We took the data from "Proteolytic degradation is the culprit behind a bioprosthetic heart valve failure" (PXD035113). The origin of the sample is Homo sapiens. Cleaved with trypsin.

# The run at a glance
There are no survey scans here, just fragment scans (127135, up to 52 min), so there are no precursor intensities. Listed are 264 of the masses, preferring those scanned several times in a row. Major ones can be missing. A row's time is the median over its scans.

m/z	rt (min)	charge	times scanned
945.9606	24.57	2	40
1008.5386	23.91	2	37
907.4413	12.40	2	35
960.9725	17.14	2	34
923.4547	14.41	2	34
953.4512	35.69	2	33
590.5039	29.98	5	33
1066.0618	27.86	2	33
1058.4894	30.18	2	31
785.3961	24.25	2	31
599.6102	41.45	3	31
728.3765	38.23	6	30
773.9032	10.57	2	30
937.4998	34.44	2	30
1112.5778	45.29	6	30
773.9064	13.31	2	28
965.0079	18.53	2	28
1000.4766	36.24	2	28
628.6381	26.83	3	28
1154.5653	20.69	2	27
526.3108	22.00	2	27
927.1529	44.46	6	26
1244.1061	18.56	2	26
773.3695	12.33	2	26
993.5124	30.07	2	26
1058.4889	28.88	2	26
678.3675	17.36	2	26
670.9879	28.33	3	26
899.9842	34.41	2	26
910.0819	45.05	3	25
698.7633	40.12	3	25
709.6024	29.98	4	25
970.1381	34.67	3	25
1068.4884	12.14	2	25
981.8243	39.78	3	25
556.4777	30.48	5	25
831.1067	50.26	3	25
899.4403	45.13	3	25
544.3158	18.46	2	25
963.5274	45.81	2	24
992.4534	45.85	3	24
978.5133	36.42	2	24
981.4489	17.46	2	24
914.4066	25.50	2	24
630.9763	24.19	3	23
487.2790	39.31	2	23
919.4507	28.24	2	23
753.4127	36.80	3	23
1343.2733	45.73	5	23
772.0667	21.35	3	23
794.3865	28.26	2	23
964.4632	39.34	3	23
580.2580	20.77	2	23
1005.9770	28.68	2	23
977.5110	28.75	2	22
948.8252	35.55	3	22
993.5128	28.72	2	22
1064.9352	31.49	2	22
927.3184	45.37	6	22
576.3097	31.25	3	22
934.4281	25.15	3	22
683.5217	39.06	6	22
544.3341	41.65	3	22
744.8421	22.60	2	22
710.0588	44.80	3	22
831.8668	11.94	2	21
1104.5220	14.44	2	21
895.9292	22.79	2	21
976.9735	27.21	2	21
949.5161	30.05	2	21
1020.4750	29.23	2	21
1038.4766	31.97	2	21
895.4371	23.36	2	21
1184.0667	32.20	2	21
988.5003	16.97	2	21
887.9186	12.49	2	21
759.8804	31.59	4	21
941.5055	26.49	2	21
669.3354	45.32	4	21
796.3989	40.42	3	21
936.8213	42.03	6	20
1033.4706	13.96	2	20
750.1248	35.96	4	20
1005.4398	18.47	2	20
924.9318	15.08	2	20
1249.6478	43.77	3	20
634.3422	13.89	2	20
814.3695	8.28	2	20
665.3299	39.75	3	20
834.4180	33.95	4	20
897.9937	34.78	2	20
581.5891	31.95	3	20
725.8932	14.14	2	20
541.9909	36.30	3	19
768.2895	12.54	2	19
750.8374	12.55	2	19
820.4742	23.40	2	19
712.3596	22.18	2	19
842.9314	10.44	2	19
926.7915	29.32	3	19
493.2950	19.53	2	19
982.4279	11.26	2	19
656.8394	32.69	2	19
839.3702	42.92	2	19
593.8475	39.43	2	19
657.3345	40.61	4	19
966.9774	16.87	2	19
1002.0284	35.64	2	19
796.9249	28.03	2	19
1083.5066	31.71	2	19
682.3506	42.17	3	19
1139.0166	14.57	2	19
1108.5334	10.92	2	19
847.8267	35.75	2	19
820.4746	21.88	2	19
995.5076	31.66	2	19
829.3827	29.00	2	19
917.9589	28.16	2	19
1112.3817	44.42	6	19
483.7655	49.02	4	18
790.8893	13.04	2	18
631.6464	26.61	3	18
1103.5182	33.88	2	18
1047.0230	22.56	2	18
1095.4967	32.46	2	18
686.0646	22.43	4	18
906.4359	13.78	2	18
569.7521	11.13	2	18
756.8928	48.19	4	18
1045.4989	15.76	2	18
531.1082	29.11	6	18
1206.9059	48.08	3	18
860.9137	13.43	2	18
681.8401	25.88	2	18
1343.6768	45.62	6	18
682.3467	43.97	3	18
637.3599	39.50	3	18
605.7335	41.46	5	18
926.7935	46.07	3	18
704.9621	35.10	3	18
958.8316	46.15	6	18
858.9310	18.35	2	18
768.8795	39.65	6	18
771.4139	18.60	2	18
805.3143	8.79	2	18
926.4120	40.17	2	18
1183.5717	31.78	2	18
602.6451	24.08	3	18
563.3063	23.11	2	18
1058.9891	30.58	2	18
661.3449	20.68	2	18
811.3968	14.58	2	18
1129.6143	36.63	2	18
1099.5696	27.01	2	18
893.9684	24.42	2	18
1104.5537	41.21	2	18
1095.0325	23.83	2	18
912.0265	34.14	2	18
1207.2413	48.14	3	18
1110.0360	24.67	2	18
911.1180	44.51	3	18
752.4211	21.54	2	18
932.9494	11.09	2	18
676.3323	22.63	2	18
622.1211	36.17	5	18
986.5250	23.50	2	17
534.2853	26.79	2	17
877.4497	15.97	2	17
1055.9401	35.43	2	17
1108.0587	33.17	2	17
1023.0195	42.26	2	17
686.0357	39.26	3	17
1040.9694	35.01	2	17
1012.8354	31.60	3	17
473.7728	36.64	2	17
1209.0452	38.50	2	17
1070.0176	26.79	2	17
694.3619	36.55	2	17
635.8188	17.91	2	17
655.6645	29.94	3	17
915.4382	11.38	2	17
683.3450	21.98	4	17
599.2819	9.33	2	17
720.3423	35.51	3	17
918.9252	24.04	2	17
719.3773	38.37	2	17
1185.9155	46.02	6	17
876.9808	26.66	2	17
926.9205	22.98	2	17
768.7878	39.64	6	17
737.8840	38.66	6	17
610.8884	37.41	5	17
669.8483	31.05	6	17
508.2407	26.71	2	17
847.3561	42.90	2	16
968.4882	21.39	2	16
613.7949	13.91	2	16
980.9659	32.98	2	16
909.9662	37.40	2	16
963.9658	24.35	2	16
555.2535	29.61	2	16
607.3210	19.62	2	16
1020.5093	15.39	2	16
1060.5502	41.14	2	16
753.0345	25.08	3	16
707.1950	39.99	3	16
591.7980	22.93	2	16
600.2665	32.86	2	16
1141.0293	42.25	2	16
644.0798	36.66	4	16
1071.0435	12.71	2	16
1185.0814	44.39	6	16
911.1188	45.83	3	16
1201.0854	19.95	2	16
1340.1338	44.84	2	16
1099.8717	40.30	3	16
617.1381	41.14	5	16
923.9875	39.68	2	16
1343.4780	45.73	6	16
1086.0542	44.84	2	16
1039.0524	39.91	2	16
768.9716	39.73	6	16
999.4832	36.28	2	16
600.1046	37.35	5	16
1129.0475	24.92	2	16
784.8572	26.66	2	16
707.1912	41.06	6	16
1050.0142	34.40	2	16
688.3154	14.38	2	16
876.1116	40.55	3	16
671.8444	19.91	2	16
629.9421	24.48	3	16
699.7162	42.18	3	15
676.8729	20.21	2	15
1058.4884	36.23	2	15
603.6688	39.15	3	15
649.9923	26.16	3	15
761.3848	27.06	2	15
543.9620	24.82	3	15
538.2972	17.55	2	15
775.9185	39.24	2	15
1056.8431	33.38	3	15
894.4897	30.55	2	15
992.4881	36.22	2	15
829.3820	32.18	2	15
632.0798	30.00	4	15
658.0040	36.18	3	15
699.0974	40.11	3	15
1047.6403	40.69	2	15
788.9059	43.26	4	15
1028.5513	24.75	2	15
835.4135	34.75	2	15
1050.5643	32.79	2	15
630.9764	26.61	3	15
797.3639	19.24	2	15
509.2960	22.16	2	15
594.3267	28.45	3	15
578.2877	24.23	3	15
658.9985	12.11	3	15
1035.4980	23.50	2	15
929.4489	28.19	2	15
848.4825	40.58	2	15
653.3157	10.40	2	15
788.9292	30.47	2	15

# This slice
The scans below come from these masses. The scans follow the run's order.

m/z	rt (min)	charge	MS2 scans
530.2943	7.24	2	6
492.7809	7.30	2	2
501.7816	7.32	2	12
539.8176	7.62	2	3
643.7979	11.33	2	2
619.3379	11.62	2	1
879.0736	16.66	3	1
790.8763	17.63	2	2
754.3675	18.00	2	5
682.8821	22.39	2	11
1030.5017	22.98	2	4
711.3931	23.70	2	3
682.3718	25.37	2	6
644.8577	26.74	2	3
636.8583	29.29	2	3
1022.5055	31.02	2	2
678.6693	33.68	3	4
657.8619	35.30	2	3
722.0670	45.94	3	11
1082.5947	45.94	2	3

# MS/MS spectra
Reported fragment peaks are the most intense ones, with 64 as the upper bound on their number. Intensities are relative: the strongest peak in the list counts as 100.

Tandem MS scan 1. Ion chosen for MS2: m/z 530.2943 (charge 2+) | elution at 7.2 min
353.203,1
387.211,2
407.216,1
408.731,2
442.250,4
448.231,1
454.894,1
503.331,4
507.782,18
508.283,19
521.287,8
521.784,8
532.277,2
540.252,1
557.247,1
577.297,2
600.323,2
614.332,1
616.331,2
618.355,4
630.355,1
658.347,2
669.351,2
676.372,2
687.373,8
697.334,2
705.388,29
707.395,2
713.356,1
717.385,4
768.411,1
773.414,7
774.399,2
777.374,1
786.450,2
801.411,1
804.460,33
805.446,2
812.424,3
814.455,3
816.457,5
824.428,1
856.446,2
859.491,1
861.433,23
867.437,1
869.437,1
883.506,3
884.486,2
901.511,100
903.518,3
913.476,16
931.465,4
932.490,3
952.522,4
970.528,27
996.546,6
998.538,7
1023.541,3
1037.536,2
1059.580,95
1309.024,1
Possible sequences:
#1 [Carbamidomethyl]-TPVSDRVTK [good, 85%]
Explained peaks:
353.203,1 [y6++]
387.211,2 [unknown]
407.216,1 [unknown]
408.731,2 [unknown]
442.250,4 [y8-H2O++]
448.231,1 [b8-H2O++]
454.894,1 [unknown]
503.331,4 [y4]
507.782,18 [unknown]
508.283,19 [unknown]
521.287,8 [precursor-H2O++]
521.784,8 [precursor-NH3++]
532.277,2 [unknown]
540.252,1 [unknown]
557.247,1 [b5]
577.297,2 [unknown]
600.323,2 [unknown]
614.332,1 [unknown]
616.331,2 [unknown]
618.355,4 [y5]
630.355,1 [unknown]
658.347,2 [unknown]
669.351,2 [unknown]
676.372,2 [unknown]
687.373,8 [y6-H2O]
697.334,2 [unknown]
705.388,29 [y6]
707.395,2 [unknown]
713.356,1 [b6]
717.385,4 [unknown]
768.411,1 [unknown]
773.414,7 [unknown]
774.399,2 [unknown]
777.374,1 [unknown]
786.450,2 [y7-H2O]
801.411,1 [unknown]
804.460,33 [y7]
805.446,2 [unknown]
812.424,3 [b7]
814.455,3 [unknown]
816.457,5 [unknown]
824.428,1 [unknown]
856.446,2 [unknown]
859.491,1 [unknown]
861.433,23 [unknown]
867.437,1 [unknown]
869.437,1 [unknown]
883.506,3 [y8-H2O]
884.486,2 [y8-NH3]
901.511,100 [y8]
903.518,3 [unknown]
913.476,16 [b8]
931.465,4 [unknown]
932.490,3 [unknown]
952.522,4 [unknown]
970.528,27 [unknown]
996.546,6 [unknown]
998.538,7 [unknown]
1023.541,3 [unknown]
1037.536,2 [unknown]
1059.580,95 [precursor]
1309.024,1 [unknown]

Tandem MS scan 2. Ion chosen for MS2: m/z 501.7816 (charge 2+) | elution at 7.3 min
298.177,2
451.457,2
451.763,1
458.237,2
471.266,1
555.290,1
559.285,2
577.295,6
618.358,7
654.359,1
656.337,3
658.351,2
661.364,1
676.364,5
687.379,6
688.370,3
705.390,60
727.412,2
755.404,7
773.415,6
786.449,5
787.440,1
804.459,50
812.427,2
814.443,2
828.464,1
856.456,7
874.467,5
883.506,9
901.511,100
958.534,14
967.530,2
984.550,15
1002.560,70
Compared with scan 1, this peptide measures about 57.03 Da lighter. Shared peaks include that scan's y5, y6, y7 and y8. Moved by the same mass: scan 1's b6 to 656.337, b7 to 755.404, b8 to 856.456.
Possible sequences:
#1 TPVSDRVTK [firm, 99%]
Explained peaks:
298.177,2 [b3]
451.457,2 [unknown]
451.763,1 [unknown]
458.237,2 [int VSDR]
471.266,1 [unknown]
555.290,1 [int PVSDR]
559.285,2 [unknown]
577.295,6 [unknown]
618.358,7 [y5]
654.359,1 [int PVSDRV]
656.337,3 [b6]
658.351,2 [unknown]
661.364,1 [unknown]
676.364,5 [unknown]
687.379,6 [y6-H2O]
688.370,3 [y6-NH3]
705.390,60 [y6]
727.412,2 [a7]
755.404,7 [b7]
773.415,6 [unknown]
786.449,5 [y7-H2O]
787.440,1 [unknown]
804.459,50 [y7]
812.427,2 [unknown]
814.443,2 [unknown]
828.464,1 [a8]
856.456,7 [b8]
874.467,5 [unknown]
883.506,9 [y8-H2O]
901.511,100 [y8]
958.534,14 [unknown]
967.530,2 [unknown]
984.550,15 [unknown]
1002.560,70 [precursor]

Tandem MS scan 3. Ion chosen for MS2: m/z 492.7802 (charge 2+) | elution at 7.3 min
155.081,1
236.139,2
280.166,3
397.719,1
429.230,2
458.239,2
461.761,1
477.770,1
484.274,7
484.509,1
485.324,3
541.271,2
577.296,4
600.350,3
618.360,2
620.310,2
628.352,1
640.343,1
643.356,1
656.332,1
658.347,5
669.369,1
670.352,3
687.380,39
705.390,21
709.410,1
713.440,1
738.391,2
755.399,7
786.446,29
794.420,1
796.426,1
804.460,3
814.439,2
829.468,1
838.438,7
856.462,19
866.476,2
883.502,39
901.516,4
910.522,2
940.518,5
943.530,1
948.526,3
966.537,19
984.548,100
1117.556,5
Possible sequences: none found

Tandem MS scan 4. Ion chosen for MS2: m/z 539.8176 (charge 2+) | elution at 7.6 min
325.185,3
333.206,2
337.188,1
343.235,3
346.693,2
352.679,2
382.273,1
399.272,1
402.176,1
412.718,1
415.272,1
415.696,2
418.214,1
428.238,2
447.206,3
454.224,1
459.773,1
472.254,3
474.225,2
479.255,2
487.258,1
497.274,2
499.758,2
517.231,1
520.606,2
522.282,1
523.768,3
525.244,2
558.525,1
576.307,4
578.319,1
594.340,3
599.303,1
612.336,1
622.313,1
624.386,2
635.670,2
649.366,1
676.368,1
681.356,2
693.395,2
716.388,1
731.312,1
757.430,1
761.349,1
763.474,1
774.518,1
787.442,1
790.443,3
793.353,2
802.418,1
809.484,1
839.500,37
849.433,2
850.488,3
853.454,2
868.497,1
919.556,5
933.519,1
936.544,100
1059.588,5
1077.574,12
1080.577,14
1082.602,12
Possible sequences: no peptide assigned

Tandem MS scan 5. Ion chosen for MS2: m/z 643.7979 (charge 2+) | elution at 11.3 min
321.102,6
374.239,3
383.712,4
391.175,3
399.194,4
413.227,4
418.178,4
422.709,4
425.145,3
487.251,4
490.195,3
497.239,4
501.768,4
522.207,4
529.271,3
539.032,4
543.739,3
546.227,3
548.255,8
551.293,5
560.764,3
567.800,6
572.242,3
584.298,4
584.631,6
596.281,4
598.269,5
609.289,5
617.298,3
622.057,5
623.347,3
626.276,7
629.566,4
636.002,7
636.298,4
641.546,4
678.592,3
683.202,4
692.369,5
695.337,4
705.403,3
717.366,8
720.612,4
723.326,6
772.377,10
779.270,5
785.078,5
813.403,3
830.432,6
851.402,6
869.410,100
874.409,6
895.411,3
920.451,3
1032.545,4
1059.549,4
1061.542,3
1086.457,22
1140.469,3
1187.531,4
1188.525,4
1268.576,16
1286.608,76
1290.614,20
Possible sequences:
#1 VTGC[Carbamidomethyl]PPFDEHK [good, 95%]
Explained peaks:
321.102,6 [unknown]
374.239,3 [unknown]
383.712,4 [unknown]
391.175,3 [unknown]
399.194,4 [unknown]
413.227,4 [unknown]
418.178,4 [b4]
422.709,4 [unknown]
425.145,3 [unknown]
487.251,4 [unknown]
490.195,3 [unknown]
497.239,4 [unknown]
501.768,4 [unknown]
522.207,4 [unknown]
529.271,3 [unknown]
539.032,4 [unknown]
543.739,3 [y9++]
546.227,3 [unknown]
548.255,8 [unknown]
551.293,5 [unknown]
560.764,3 [unknown]
567.800,6 [unknown]
572.242,3 [unknown]
584.298,4 [unknown]
584.631,6 [unknown]
596.281,4 [unknown]
598.269,5 [unknown]
609.289,5 [unknown]
617.298,3 [unknown]
622.057,5 [unknown]
623.347,3 [unknown]
626.276,7 [unknown]
629.566,4 [unknown]
636.002,7 [unknown]
636.298,4 [unknown]
641.546,4 [unknown]
678.592,3 [unknown]
683.202,4 [unknown]
692.369,5 [unknown]
695.337,4 [unknown]
705.403,3 [unknown]
717.366,8 [unknown]
720.612,4 [unknown]
723.326,6 [unknown]
772.377,10 [y6]
779.270,5 [unknown]
785.078,5 [unknown]
813.403,3 [unknown]
830.432,6 [unknown]
851.402,6 [y7-H2O]
869.410,100 [y7]
874.409,6 [unknown]
895.411,3 [unknown]
920.451,3 [unknown]
1032.545,4 [unknown]
1059.549,4 [unknown]
1061.542,3 [unknown]
1086.457,22 [y9]
1140.469,3 [b10]
1187.531,4 [y10]
1188.525,4 [y10 M+1]
1268.576,16 [unknown]
1286.608,76 [unknown]
1290.614,20 [unknown]

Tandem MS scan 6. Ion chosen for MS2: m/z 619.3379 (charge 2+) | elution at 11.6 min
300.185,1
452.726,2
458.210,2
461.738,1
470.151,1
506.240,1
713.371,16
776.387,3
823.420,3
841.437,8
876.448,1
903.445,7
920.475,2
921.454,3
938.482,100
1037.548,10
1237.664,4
Possible sequences:
#1 SIVPQGGSHSLR [good, 90%]
Explained peaks:
300.185,1 [unknown]
452.726,2 [unknown]
458.210,2 [unknown]
461.738,1 [unknown]
470.151,1 [unknown]
506.240,1 [unknown]
713.371,16 [y7]
776.387,3 [unknown]
823.420,3 [y8-H2O]
841.437,8 [y8]
876.448,1 [unknown]
903.445,7 [unknown]
920.475,2 [y9-H2O]
921.454,3 [y9-NH3]
938.482,100 [y9]
1037.548,10 [y10]
1237.664,4 [precursor]

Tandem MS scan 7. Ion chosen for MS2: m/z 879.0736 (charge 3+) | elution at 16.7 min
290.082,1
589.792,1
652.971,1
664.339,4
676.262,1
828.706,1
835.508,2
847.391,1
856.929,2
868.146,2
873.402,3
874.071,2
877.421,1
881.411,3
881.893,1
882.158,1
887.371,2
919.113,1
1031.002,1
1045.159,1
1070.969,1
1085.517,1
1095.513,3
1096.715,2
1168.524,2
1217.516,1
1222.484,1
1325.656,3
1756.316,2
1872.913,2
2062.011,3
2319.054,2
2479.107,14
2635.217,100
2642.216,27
Possible sequences:
#1 GVC[Carbamidomethyl]EETSGAYEKTDTDGKFLYHK [good, 90%]
Explained peaks:
290.082,1 [unknown]
589.792,1 [unknown]
652.971,1 [unknown]
664.339,4 [unknown]
676.262,1 [b6]
828.706,1 [unknown]
835.508,2 [unknown]
847.391,1 [unknown]
856.929,2 [unknown]
868.146,2 [unknown]
873.402,3 [precursor-NH3+++]
874.071,2 [unknown]
877.421,1 [unknown]
881.411,3 [unknown]
881.893,1 [unknown]
882.158,1 [unknown]
887.371,2 [unknown]
919.113,1 [unknown]
1031.002,1 [y18++]
1045.159,1 [unknown]
1070.969,1 [unknown]
1085.517,1 [unknown]
1095.513,3 [y19++]
1096.715,2 [unknown]
1168.524,2 [unknown]
1217.516,1 [unknown]
1222.484,1 [unknown]
1325.656,3 [unknown]
1756.316,2 [unknown]
1872.913,2 [y16]
2062.011,3 [unknown]
2319.054,2 [y20]
2479.107,14 [y21]
2635.217,100 [unknown]
2642.216,27 [unknown]

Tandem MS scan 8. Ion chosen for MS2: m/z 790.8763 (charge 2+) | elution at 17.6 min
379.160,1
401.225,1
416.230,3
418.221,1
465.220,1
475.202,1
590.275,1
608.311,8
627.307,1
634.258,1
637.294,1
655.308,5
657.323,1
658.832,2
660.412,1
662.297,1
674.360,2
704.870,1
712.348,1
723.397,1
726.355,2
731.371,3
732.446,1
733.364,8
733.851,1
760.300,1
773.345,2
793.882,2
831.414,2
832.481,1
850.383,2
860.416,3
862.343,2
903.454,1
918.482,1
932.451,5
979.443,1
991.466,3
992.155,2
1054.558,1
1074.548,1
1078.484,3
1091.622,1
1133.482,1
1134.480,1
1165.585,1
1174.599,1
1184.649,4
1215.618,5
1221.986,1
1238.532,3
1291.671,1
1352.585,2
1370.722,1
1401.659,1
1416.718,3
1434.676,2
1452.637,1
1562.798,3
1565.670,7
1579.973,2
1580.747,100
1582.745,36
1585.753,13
Possible sequences:
#1 KTLC[Carbamidomethyl]SMEEAINER [fair, 75%]
Explained peaks:
379.160,1 [unknown]
401.225,1 [unknown]
416.230,3 [unknown]
418.221,1 [unknown]
465.220,1 [unknown]
475.202,1 [unknown]
590.275,1 [unknown]
608.311,8 [unknown]
627.307,1 [unknown]
634.258,1 [unknown]
637.294,1 [unknown]
655.308,5 [unknown]
657.323,1 [unknown]
658.832,2 [unknown]
660.412,1 [unknown]
662.297,1 [unknown]
674.360,2 [unknown]
704.870,1 [unknown]
712.348,1 [unknown]
723.397,1 [unknown]
726.355,2 [unknown]
731.371,3 [y6]
732.446,1 [unknown]
733.364,8 [unknown]
733.851,1 [unknown]
760.300,1 [unknown]
773.345,2 [unknown]
793.882,2 [unknown]
831.414,2 [unknown]
832.481,1 [unknown]
850.383,2 [b7]
860.416,3 [y7]
862.343,2 [unknown]
903.454,1 [unknown]
918.482,1 [unknown]
932.451,5 [unknown]
979.443,1 [unknown]
991.466,3 [y8]
992.155,2 [unknown]
1054.558,1 [unknown]
1074.548,1 [unknown]
1078.484,3 [y9]
1091.622,1 [unknown]
1133.482,1 [unknown]
1134.480,1 [unknown]
1165.585,1 [unknown]
1174.599,1 [unknown]
1184.649,4 [unknown]
1215.618,5 [unknown]
1221.986,1 [unknown]
1238.532,3 [y10]
1291.671,1 [unknown]
1352.585,2 [unknown]
1370.722,1 [unknown]
1401.659,1 [unknown]
1416.718,3 [unknown]
1434.676,2 [unknown]
1452.637,1 [y12]
1562.798,3 [unknown]
1565.670,7 [unknown]
1579.973,2 [unknown]
1580.747,100 [precursor]
1582.745,36 [unknown]
1585.753,13 [unknown]

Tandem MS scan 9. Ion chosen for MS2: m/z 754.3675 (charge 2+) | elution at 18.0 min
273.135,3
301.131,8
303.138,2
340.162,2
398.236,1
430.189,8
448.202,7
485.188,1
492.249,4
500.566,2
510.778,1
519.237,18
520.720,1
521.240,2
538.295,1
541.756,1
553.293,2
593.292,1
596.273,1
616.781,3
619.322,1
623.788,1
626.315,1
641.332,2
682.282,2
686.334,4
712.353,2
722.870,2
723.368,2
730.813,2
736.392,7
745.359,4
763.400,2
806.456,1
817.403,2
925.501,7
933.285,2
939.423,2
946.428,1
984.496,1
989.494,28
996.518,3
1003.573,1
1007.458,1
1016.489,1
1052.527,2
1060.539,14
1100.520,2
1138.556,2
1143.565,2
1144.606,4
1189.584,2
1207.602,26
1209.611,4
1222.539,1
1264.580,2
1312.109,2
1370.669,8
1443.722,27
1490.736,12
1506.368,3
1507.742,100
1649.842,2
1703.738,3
Possible sequences:
#1 HYFAPEGLTTM[Oxidation]PK [firm, 98%]
Explained peaks:
273.135,3 [a2]
301.131,8 [b2]
303.138,2 [unknown]
340.162,2 [unknown]
398.236,1 [unknown]
430.189,8 [b3-H2O]
448.202,7 [b3]
485.188,1 [unknown]
492.249,4 [y4]
500.566,2 [unknown]
510.778,1 [unknown]
519.237,18 [b4]
520.720,1 [unknown]
521.240,2 [unknown]
538.295,1 [unknown]
541.756,1 [unknown]
553.293,2 [unknown]
593.292,1 [y5]
596.273,1 [unknown]
616.781,3 [unknown]
619.322,1 [unknown]
623.788,1 [b11-H2O++]
626.315,1 [unknown]
641.332,2 [unknown]
682.282,2 [unknown]
686.334,4 [unknown]
712.353,2 [unknown]
722.870,2 [unknown]
723.368,2 [unknown]
730.813,2 [unknown]
736.392,7 [unknown]
745.359,4 [precursor-H2O++]
763.400,2 [y7]
806.456,1 [unknown]
817.403,2 [unknown]
925.501,7 [y9-CH4SO]
933.285,2 [unknown]
939.423,2 [unknown]
946.428,1 [unknown]
984.496,1 [unknown]
989.494,28 [y9]
996.518,3 [unknown]
1003.573,1 [unknown]
1007.458,1 [unknown]
1016.489,1 [b9]
1052.527,2 [unknown]
1060.539,14 [y10]
1100.520,2 [unknown]
1138.556,2 [unknown]
1143.565,2 [unknown]
1144.606,4 [unknown]
1189.584,2 [y11-H2O]
1207.602,26 [y11]
1209.611,4 [unknown]
1222.539,1 [unknown]
1264.580,2 [b11]
1312.109,2 [unknown]
1370.669,8 [y12]
1443.722,27 [unknown]
1490.736,12 [unknown]
1506.368,3 [unknown]
1507.742,100 [unknown]
1649.842,2 [unknown]
1703.738,3 [unknown]

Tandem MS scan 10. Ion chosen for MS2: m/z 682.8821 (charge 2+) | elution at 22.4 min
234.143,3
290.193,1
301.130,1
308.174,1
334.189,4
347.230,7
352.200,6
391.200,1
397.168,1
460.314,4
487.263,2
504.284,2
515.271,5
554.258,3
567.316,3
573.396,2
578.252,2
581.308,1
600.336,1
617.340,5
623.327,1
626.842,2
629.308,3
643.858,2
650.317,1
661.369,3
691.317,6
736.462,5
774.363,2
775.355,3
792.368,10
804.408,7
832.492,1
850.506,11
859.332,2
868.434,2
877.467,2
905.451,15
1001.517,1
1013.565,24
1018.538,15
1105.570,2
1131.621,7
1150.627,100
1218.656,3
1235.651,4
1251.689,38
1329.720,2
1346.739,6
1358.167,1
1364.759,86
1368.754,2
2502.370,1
Possible sequences:
#1 ITHYNYLILSK [firm, 99%]
Explained peaks:
234.143,3 [y2]
290.193,1 [unknown]
301.130,1 [int HY]
308.174,1 [unknown]
334.189,4 [b3-H2O]
347.230,7 [y3]
352.200,6 [b3]
391.200,1 [int NYL]
397.168,1 [unknown]
460.314,4 [y4]
487.263,2 [unknown]
504.284,2 [int NYLI]
515.271,5 [unknown]
554.258,3 [int YNYL]
567.316,3 [unknown]
573.396,2 [y5]
578.252,2 [unknown]
581.308,1 [unknown]
600.336,1 [unknown]
617.340,5 [y10-H2O++]
623.327,1 [unknown]
626.842,2 [unknown]
629.308,3 [b5]
643.858,2 [unknown]
650.317,1 [unknown]
661.369,3 [unknown]
691.317,6 [unknown]
736.462,5 [y6]
774.363,2 [b6-H2O]
775.355,3 [unknown]
792.368,10 [b6]
804.408,7 [unknown]
832.492,1 [y7-H2O]
850.506,11 [y7]
859.332,2 [unknown]
868.434,2 [unknown]
877.467,2 [unknown]
905.451,15 [b7]
1001.517,1 [b8-NH3]
1013.565,24 [y8]
1018.538,15 [b8]
1105.570,2 [unknown]
1131.621,7 [b9]
1150.627,100 [y9]
1218.656,3 [b10]
1235.651,4 [unknown]
1251.689,38 [y10]
1329.720,2 [unknown]
1346.739,6 [unknown]
1358.167,1 [unknown]
1364.759,86 [precursor]
1368.754,2 [unknown]
2502.370,1 [unknown]

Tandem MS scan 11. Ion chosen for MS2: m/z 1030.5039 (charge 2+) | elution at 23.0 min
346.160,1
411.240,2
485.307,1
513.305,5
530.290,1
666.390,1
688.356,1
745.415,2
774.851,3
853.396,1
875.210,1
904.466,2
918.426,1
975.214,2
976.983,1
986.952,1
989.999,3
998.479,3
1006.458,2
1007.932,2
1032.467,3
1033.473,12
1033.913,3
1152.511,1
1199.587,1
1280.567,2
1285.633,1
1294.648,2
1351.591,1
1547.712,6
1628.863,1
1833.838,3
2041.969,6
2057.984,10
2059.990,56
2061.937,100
Possible sequences:
#1 LLQGTPVAQM[Oxidation]TEDAVDAER [good, 90%]
Explained peaks:
346.160,1 [unknown]
411.240,2 [unknown]
485.307,1 [unknown]
513.305,5 [b5]
530.290,1 [unknown]
666.390,1 [unknown]
688.356,1 [unknown]
745.415,2 [unknown]
774.851,3 [unknown]
853.396,1 [y16++]
875.210,1 [unknown]
904.466,2 [unknown]
918.426,1 [unknown]
975.214,2 [unknown]
976.983,1 [unknown]
986.952,1 [unknown]
989.999,3 [unknown]
998.479,3 [unknown]
1006.458,2 [unknown]
1007.932,2 [unknown]
1032.467,3 [unknown]
1033.473,12 [unknown]
1033.913,3 [unknown]
1152.511,1 [unknown]
1199.587,1 [unknown]
1280.567,2 [y11]
1285.633,1 [unknown]
1294.648,2 [unknown]
1351.591,1 [y12]
1547.712,6 [y14]
1628.863,1 [unknown]
1833.838,3 [y17]
2041.969,6 [unknown]
2057.984,10 [unknown]
2059.990,56 [unknown]
2061.937,100 [unknown]

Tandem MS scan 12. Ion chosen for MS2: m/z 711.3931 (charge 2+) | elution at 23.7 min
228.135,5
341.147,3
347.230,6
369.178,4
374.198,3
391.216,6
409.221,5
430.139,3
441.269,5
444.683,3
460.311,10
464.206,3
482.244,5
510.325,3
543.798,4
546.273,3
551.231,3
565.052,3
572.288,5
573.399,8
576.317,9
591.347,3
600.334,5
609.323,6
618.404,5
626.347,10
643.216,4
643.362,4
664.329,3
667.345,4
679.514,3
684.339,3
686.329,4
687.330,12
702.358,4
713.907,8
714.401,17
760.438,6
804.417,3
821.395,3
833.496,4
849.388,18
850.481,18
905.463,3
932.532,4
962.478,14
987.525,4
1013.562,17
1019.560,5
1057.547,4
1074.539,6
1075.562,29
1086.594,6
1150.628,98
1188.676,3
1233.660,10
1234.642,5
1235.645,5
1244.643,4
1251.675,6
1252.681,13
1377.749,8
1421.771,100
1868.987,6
Compared with scan 10, this peptide measures about 57.02 Da heavier. The peaks in common include that scan's y3, y4, y5, y8, y9 and y10. Moved by the same mass: that scan's b3 to 409.221, b5 to 686.329, b6 to 849.388, b7 to 962.478, b8 to 1075.562.
Possible sequences:
#1 [Carbamidomethyl]-ITHYNYLILSK [fair, 80%]
Explained peaks:
228.135,5 [unknown]
341.147,3 [unknown]
347.230,6 [y3]
369.178,4 [unknown]
374.198,3 [unknown]
391.216,6 [unknown]
409.221,5 [b3]
430.139,3 [unknown]
441.269,5 [unknown]
444.683,3 [unknown]
460.311,10 [y4]
464.206,3 [unknown]
482.244,5 [unknown]
510.325,3 [unknown]
543.798,4 [unknown]
546.273,3 [unknown]
551.231,3 [unknown]
565.052,3 [unknown]
572.288,5 [b4]
573.399,8 [y5]
576.317,9 [unknown]
591.347,3 [unknown]
600.334,5 [unknown]
609.323,6 [unknown]
618.404,5 [unknown]
626.347,10 [y10++]
643.216,4 [unknown]
643.362,4 [unknown]
664.329,3 [unknown]
667.345,4 [unknown]
679.514,3 [unknown]
684.339,3 [unknown]
686.329,4 [b5]
687.330,12 [unknown]
702.358,4 [unknown]
713.907,8 [unknown]
714.401,17 [unknown]
760.438,6 [unknown]
804.417,3 [unknown]
821.395,3 [a6]
833.496,4 [unknown]
849.388,18 [b6]
850.481,18 [unknown]
905.463,3 [unknown]
932.532,4 [unknown]
962.478,14 [b7]
987.525,4 [unknown]
1013.562,17 [y8]
1019.560,5 [unknown]
1057.547,4 [b8-H2O]
1074.539,6 [unknown]
1075.562,29 [b8]
1086.594,6 [unknown]
1150.628,98 [y9]
1188.676,3 [unknown]
1233.660,10 [y10-H2O]
1234.642,5 [y10-NH3]
1235.645,5 [y10-NH3 M+1]
1244.643,4 [unknown]
1251.675,6 [y10]
1252.681,13 [unknown]
1377.749,8 [unknown]
1421.771,100 [unknown]
1868.987,6 [unknown]

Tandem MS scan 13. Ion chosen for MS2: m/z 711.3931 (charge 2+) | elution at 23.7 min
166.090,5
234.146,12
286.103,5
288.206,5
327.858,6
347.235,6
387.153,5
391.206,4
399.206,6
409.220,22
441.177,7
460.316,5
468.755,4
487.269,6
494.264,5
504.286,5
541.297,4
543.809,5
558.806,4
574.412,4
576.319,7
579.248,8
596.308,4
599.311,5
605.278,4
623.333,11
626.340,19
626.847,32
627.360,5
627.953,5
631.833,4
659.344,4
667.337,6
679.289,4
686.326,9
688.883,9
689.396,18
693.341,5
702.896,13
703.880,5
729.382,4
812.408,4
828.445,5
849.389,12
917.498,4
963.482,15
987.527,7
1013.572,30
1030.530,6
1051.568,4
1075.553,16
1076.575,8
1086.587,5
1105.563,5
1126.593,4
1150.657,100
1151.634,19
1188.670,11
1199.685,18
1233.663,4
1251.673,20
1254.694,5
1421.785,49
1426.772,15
Against scan 10, this peptide measures about 57.02 Da heavier. The peaks in common include scan 10's y2, y3, y4, y8 and y10. Moved by the same mass: scan 10's b3 to 409.220, b5 to 686.326, b6 to 849.389, b8 to 1075.553.
Possible sequences:
#1 [Carbamidomethyl]-ITHYNYLILSK [good, 85%]
Explained peaks:
166.090,5 [unknown]
234.146,12 [y2]
286.103,5 [unknown]
288.206,5 [unknown]
327.858,6 [unknown]
347.235,6 [y3]
387.153,5 [unknown]
391.206,4 [b3-H2O]
399.206,6 [unknown]
409.220,22 [b3]
441.177,7 [int YNY]
460.316,5 [y4]
468.755,4 [unknown]
487.269,6 [unknown]
494.264,5 [unknown]
504.286,5 [int NYLI]
541.297,4 [unknown]
543.809,5 [unknown]
558.806,4 [unknown]
574.412,4 [unknown]
576.319,7 [unknown]
579.248,8 [unknown]
596.308,4 [unknown]
599.311,5 [unknown]
605.278,4 [unknown]
623.333,11 [unknown]
626.340,19 [y10++]
626.847,32 [unknown]
627.360,5 [unknown]
627.953,5 [unknown]
631.833,4 [unknown]
659.344,4 [unknown]
667.337,6 [unknown]
679.289,4 [unknown]
686.326,9 [b5]
688.883,9 [unknown]
689.396,18 [unknown]
693.341,5 [unknown]
702.896,13 [unknown]
703.880,5 [unknown]
729.382,4 [unknown]
812.408,4 [unknown]
828.445,5 [unknown]
849.389,12 [b6]
917.498,4 [unknown]
963.482,15 [unknown]
987.527,7 [unknown]
1013.572,30 [y8]
1030.530,6 [unknown]
1051.568,4 [unknown]
1075.553,16 [b8]
1076.575,8 [unknown]
1086.587,5 [unknown]
1105.563,5 [unknown]
1126.593,4 [unknown]
1150.657,100 [unknown]
1151.634,19 [unknown]
1188.670,11 [unknown]
1199.685,18 [unknown]
1233.663,4 [y10-H2O]
1251.673,20 [y10]
1254.694,5 [unknown]
1421.785,49 [precursor]
1426.772,15 [unknown]

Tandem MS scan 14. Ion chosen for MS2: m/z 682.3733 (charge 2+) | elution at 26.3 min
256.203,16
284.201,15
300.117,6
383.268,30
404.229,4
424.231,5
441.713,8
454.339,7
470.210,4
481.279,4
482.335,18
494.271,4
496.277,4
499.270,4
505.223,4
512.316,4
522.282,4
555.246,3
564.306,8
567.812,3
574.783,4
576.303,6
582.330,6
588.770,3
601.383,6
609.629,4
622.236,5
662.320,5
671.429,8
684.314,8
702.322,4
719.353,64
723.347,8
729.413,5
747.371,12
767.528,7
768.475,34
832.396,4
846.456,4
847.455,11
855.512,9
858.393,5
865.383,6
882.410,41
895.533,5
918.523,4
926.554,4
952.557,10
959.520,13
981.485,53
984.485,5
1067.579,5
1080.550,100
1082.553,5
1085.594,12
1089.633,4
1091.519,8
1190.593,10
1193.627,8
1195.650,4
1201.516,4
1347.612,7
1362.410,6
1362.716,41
Possible sequences: none found

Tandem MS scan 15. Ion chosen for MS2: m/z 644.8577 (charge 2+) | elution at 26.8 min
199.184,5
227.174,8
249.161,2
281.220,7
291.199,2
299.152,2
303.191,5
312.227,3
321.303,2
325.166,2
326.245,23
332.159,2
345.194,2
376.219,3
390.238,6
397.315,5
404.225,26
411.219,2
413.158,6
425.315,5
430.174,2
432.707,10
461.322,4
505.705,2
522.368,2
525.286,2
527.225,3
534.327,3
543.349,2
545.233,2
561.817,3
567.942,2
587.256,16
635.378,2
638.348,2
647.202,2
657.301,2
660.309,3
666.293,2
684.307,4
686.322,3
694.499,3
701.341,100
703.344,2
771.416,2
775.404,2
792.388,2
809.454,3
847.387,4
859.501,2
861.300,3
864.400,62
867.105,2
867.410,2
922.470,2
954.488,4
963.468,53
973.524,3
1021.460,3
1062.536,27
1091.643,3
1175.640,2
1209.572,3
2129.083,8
Possible sequences: no confident match

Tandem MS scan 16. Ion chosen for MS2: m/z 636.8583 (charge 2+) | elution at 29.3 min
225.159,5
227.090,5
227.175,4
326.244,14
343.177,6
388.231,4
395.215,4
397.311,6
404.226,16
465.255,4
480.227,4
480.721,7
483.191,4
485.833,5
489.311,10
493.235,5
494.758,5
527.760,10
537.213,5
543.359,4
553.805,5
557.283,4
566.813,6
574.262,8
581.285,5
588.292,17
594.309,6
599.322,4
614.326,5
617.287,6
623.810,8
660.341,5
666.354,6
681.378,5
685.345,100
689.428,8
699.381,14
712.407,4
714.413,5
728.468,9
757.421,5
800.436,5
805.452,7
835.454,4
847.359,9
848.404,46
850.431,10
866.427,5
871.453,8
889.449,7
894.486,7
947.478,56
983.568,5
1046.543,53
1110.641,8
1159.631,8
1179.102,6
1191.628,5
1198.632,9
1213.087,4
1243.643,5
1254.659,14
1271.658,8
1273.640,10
Possible sequences: unknown

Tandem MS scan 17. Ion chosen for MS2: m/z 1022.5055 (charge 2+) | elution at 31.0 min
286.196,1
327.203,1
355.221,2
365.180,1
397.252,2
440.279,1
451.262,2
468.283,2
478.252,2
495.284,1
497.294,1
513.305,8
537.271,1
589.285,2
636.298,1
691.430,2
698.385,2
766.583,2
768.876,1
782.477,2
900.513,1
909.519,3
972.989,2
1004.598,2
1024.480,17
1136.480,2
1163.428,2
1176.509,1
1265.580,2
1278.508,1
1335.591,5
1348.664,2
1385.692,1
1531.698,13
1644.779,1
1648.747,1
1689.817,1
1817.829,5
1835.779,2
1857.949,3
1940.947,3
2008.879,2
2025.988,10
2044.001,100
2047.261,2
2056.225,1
Against scan 11, this peptide measures about 16.00 Da lighter. Shared peaks include that scan's b5. Shifted by that mass: scan 11's y12 to 1335.591, y14 to 1531.698, y17 to 1817.829.
Possible sequences:
#1 LLQGTPVAQMTEDAVDAER [good, 85%]
Explained peaks:
286.196,1 [unknown]
327.203,1 [unknown]
355.221,2 [unknown]
365.180,1 [unknown]
397.252,2 [unknown]
440.279,1 [unknown]
451.262,2 [unknown]
468.283,2 [unknown]
478.252,2 [unknown]
495.284,1 [b5-H2O]
497.294,1 [unknown]
513.305,8 [b5]
537.271,1 [unknown]
589.285,2 [y5]
636.298,1 [unknown]
691.430,2 [unknown]
698.385,2 [unknown]
766.583,2 [unknown]
768.876,1 [unknown]
782.477,2 [unknown]
900.513,1 [unknown]
909.519,3 [unknown]
972.989,2 [unknown]
1004.598,2 [unknown]
1024.480,17 [unknown]
1136.480,2 [y10]
1163.428,2 [unknown]
1176.509,1 [unknown]
1265.580,2 [unknown]
1278.508,1 [unknown]
1335.591,5 [y12]
1348.664,2 [unknown]
1385.692,1 [unknown]
1531.698,13 [y14]
1644.779,1 [unknown]
1648.747,1 [unknown]
1689.817,1 [unknown]
1817.829,5 [y17]
1835.779,2 [unknown]
1857.949,3 [unknown]
1940.947,3 [unknown]
2008.879,2 [unknown]
2025.988,10 [unknown]
2044.001,100 [precursor]
2047.261,2 [unknown]
2056.225,1 [unknown]

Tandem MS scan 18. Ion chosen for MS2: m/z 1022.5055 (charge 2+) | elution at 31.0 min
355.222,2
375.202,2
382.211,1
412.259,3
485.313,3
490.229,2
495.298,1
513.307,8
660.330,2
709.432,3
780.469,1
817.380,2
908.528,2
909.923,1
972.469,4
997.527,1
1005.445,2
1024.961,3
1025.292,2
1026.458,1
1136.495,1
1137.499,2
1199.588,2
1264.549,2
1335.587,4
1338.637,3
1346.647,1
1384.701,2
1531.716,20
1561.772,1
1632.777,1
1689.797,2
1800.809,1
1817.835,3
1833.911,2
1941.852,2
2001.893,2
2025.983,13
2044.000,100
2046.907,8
The same precursor as scan 17 and at about the same time. Recurring here: that scan's b5, y10, y12, y14 and y17.
Possible sequences:
#1 LLQGTPVAQMTEDAVDAER [firm, 99%]
Explained peaks:
355.222,2 [unknown]
375.202,2 [y3]
382.211,1 [unknown]
412.259,3 [b4]
485.313,3 [a5]
490.229,2 [y4]
495.298,1 [b5-H2O]
513.307,8 [b5]
660.330,2 [y6]
709.432,3 [b7]
780.469,1 [b8]
817.380,2 [unknown]
908.528,2 [b9]
909.923,1 [unknown]
972.469,4 [unknown]
997.527,1 [unknown]
1005.445,2 [y9]
1024.961,3 [unknown]
1025.292,2 [unknown]
1026.458,1 [unknown]
1136.495,1 [y10]
1137.499,2 [unknown]
1199.588,2 [unknown]
1264.549,2 [y11]
1335.587,4 [y12]
1338.637,3 [unknown]
1346.647,1 [unknown]
1384.701,2 [b13]
1531.716,20 [y14]
1561.772,1 [unknown]
1632.777,1 [y15]
1689.797,2 [y16]
1800.809,1 [y17-NH3]
1817.835,3 [y17]
1833.911,2 [unknown]
1941.852,2 [unknown]
2001.893,2 [unknown]
2025.983,13 [unknown]
2044.000,100 [unknown]
2046.907,8 [unknown]

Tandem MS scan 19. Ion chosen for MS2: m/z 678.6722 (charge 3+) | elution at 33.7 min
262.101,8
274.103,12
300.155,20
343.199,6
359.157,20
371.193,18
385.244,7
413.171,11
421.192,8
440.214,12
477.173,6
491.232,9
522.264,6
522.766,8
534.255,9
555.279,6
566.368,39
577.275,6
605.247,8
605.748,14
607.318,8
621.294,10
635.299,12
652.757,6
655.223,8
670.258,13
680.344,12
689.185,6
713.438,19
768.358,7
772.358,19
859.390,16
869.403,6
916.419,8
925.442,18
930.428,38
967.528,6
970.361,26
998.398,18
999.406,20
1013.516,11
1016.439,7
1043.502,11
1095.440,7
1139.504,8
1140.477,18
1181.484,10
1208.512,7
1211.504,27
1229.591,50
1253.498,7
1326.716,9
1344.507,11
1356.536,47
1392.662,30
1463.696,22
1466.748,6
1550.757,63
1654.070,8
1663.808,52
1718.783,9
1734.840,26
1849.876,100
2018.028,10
Possible sequences:
#1 ALDALSAYWIASHTTEER [firm, 99%]
Explained peaks:
262.101,8 [unknown]
274.103,12 [unknown]
300.155,20 [b3]
343.199,6 [a4]
359.157,20 [unknown]
371.193,18 [b4]
385.244,7 [unknown]
413.171,11 [unknown]
421.192,8 [y7-H2O++]
440.214,12 [unknown]
477.173,6 [unknown]
491.232,9 [unknown]
522.264,6 [y9++]
522.766,8 [unknown]
534.255,9 [y4]
555.279,6 [unknown]
566.368,39 [unknown]
577.275,6 [unknown]
605.247,8 [unknown]
605.748,14 [unknown]
607.318,8 [unknown]
621.294,10 [unknown]
635.299,12 [y5]
652.757,6 [unknown]
655.223,8 [unknown]
670.258,13 [unknown]
680.344,12 [unknown]
689.185,6 [unknown]
713.438,19 [unknown]
768.358,7 [unknown]
772.358,19 [y6]
859.390,16 [y7]
869.403,6 [unknown]
916.419,8 [unknown]
925.442,18 [y16++]
930.428,38 [y8]
967.528,6 [unknown]
970.361,26 [unknown]
998.398,18 [unknown]
999.406,20 [unknown]
1013.516,11 [unknown]
1016.439,7 [unknown]
1043.502,11 [y9]
1095.440,7 [unknown]
1139.504,8 [unknown]
1140.477,18 [unknown]
1181.484,10 [unknown]
1208.512,7 [unknown]
1211.504,27 [unknown]
1229.591,50 [y10]
1253.498,7 [unknown]
1326.716,9 [unknown]
1344.507,11 [unknown]
1356.536,47 [unknown]
1392.662,30 [y11]
1463.696,22 [y12]
1466.748,6 [unknown]
1550.757,63 [unknown]
1654.070,8 [unknown]
1663.808,52 [y14]
1718.783,9 [unknown]
1734.840,26 [y15]
1849.876,100 [y16]
2018.028,10 [unknown]

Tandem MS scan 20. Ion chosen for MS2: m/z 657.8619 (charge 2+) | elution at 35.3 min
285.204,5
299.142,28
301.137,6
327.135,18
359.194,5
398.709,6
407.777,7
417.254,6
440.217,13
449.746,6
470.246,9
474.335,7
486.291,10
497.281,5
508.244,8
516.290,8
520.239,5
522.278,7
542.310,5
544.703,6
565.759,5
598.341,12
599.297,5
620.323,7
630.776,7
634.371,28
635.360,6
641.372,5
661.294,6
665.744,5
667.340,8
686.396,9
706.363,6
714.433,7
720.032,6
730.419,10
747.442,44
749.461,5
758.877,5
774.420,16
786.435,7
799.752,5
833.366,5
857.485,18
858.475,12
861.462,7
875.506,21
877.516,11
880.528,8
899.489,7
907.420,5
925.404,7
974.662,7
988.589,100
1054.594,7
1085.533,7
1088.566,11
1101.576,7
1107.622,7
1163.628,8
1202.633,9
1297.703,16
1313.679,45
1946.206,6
Possible sequences:
#1 YYLQIC[Carbamidomethyl]TLLK [firm, 99%]
Explained peaks:
285.204,5 [unknown]
299.142,28 [a2]
301.137,6 [unknown]
327.135,18 [b2]
359.194,5 [unknown]
398.709,6 [unknown]
407.777,7 [unknown]
417.254,6 [unknown]
440.217,13 [b3]
449.746,6 [unknown]
470.246,9 [unknown]
474.335,7 [y4]
486.291,10 [y8-NH3++]
497.281,5 [unknown]
508.244,8 [unknown]
516.290,8 [unknown]
520.239,5 [unknown]
522.278,7 [unknown]
542.310,5 [unknown]
544.703,6 [unknown]
565.759,5 [unknown]
598.341,12 [unknown]
599.297,5 [unknown]
620.323,7 [unknown]
630.776,7 [unknown]
634.371,28 [y5]
635.360,6 [unknown]
641.372,5 [unknown]
661.294,6 [unknown]
665.744,5 [unknown]
667.340,8 [unknown]
686.396,9 [unknown]
706.363,6 [unknown]
714.433,7 [unknown]
720.032,6 [unknown]
730.419,10 [y6-NH3]
747.442,44 [y6]
749.461,5 [unknown]
758.877,5 [unknown]
774.420,16 [unknown]
786.435,7 [unknown]
799.752,5 [unknown]
833.366,5 [unknown]
857.485,18 [y7-H2O]
858.475,12 [y7-NH3]
861.462,7 [unknown]
875.506,21 [y7]
877.516,11 [unknown]
880.528,8 [unknown]
899.489,7 [unknown]
907.420,5 [unknown]
925.404,7 [b7-NH3]
974.662,7 [unknown]
988.589,100 [y8]
1054.594,7 [unknown]
1085.533,7 [unknown]
1088.566,11 [unknown]
1101.576,7 [unknown]
1107.622,7 [unknown]
1163.628,8 [unknown]
1202.633,9 [unknown]
1297.703,16 [unknown]
1313.679,45 [unknown]
1946.206,6 [unknown]

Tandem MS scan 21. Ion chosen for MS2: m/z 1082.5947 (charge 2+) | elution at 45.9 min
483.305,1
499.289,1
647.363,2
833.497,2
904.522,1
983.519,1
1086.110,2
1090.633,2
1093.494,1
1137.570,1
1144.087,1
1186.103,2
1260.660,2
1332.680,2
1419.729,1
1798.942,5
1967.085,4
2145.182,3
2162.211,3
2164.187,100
Possible sequences:
#1 AIKDAFELWSVASPLIFTR [tentative, 60%]
Explained peaks:
483.305,1 [unknown]
499.289,1 [b5]
647.363,2 [unknown]
833.497,2 [y7]
904.522,1 [y8]
983.519,1 [unknown]
1086.110,2 [unknown]
1090.633,2 [y10]
1093.494,1 [unknown]
1137.570,1 [unknown]
1144.087,1 [unknown]
1186.103,2 [unknown]
1260.660,2 [b11]
1332.680,2 [unknown]
1419.729,1 [unknown]
1798.942,5 [unknown]
1967.085,4 [unknown]
2145.182,3 [unknown]
2162.211,3 [unknown]
2164.187,100 [precursor]

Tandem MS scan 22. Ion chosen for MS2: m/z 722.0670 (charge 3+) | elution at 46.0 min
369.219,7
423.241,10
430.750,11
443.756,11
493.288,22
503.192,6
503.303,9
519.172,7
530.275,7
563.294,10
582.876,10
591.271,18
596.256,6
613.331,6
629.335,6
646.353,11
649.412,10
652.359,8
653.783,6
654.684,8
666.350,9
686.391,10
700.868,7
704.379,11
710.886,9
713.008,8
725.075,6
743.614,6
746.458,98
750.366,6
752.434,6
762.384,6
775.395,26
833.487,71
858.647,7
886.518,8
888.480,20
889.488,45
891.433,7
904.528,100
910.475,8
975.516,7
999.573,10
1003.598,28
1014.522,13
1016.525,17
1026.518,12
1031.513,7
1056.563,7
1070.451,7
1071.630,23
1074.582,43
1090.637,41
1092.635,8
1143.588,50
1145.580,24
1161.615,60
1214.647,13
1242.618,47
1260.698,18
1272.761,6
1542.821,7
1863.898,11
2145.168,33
Possible sequences:
#1 AIKDAFELWSVASPLIFTR [firm, 99%]
Explained peaks:
369.219,7 [unknown]
423.241,10 [y3]
430.750,11 [unknown]
443.756,11 [y8-H2O++]
493.288,22 [y9-H2O++]
503.192,6 [unknown]
503.303,9 [unknown]
519.172,7 [unknown]
530.275,7 [unknown]
563.294,10 [unknown]
582.876,10 [unknown]
591.271,18 [unknown]
596.256,6 [unknown]
613.331,6 [unknown]
629.335,6 [b6-NH3]
646.353,11 [b6]
649.412,10 [y5]
652.359,8 [unknown]
653.783,6 [unknown]
654.684,8 [unknown]
666.350,9 [b12++]
686.391,10 [y12-H2O++]
700.868,7 [b13-H2O++]
704.379,11 [unknown]
710.886,9 [unknown]
713.008,8 [unknown]
725.075,6 [unknown]
743.614,6 [unknown]
746.458,98 [y6]
750.366,6 [unknown]
752.434,6 [unknown]
762.384,6 [unknown]
775.395,26 [b7]
833.487,71 [y7]
858.647,7 [unknown]
886.518,8 [y8-H2O]
888.480,20 [b8]
889.488,45 [unknown]
891.433,7 [unknown]
904.528,100 [y8]
910.475,8 [unknown]
975.516,7 [unknown]
999.573,10 [unknown]
1003.598,28 [y9]
1014.522,13 [unknown]
1016.525,17 [unknown]
1026.518,12 [unknown]
1031.513,7 [unknown]
1056.563,7 [b9-H2O]
1070.451,7 [unknown]
1071.630,23 [unknown]
1074.582,43 [b9]
1090.637,41 [y10]
1092.635,8 [unknown]
1143.588,50 [b10-H2O]
1145.580,24 [unknown]
1161.615,60 [b10]
1214.647,13 [unknown]
1242.618,47 [unknown]
1260.698,18 [unknown]
1272.761,6 [unknown]
1542.821,7 [unknown]
1863.898,11 [unknown]
2145.168,33 [unknown]

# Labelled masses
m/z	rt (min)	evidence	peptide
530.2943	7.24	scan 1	[Carbamidomethyl]-TPVSDRVTK
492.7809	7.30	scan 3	unknown
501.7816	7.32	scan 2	TPVSDRVTK
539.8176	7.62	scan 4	unknown
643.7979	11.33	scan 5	VTGC[Carbamidomethyl]PPFDEHK
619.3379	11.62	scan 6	SIVPQGGSHSLR
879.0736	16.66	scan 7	GVC[Carbamidomethyl]EETSGAYEKTDTDGKFLYHK
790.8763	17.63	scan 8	KTLC[Carbamidomethyl]SMEEAINER (uncertain)
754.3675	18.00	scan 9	HYFAPEGLTTM[Oxidation]PK
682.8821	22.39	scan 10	ITHYNYLILSK
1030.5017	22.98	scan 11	LLQGTPVAQM[Oxidation]TEDAVDAER
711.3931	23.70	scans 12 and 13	[Carbamidomethyl]-ITHYNYLILSK
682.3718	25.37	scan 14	unknown
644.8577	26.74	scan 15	unknown
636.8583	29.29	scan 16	unknown
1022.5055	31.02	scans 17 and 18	LLQGTPVAQMTEDAVDAER
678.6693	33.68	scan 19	ALDALSAYWIASHTTEER
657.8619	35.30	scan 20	YYLQIC[Carbamidomethyl]TLLK
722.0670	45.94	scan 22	AIKDAFELWSVASPLIFTR
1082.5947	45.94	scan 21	AIKDAFELWSVASPLIFTR (uncertain)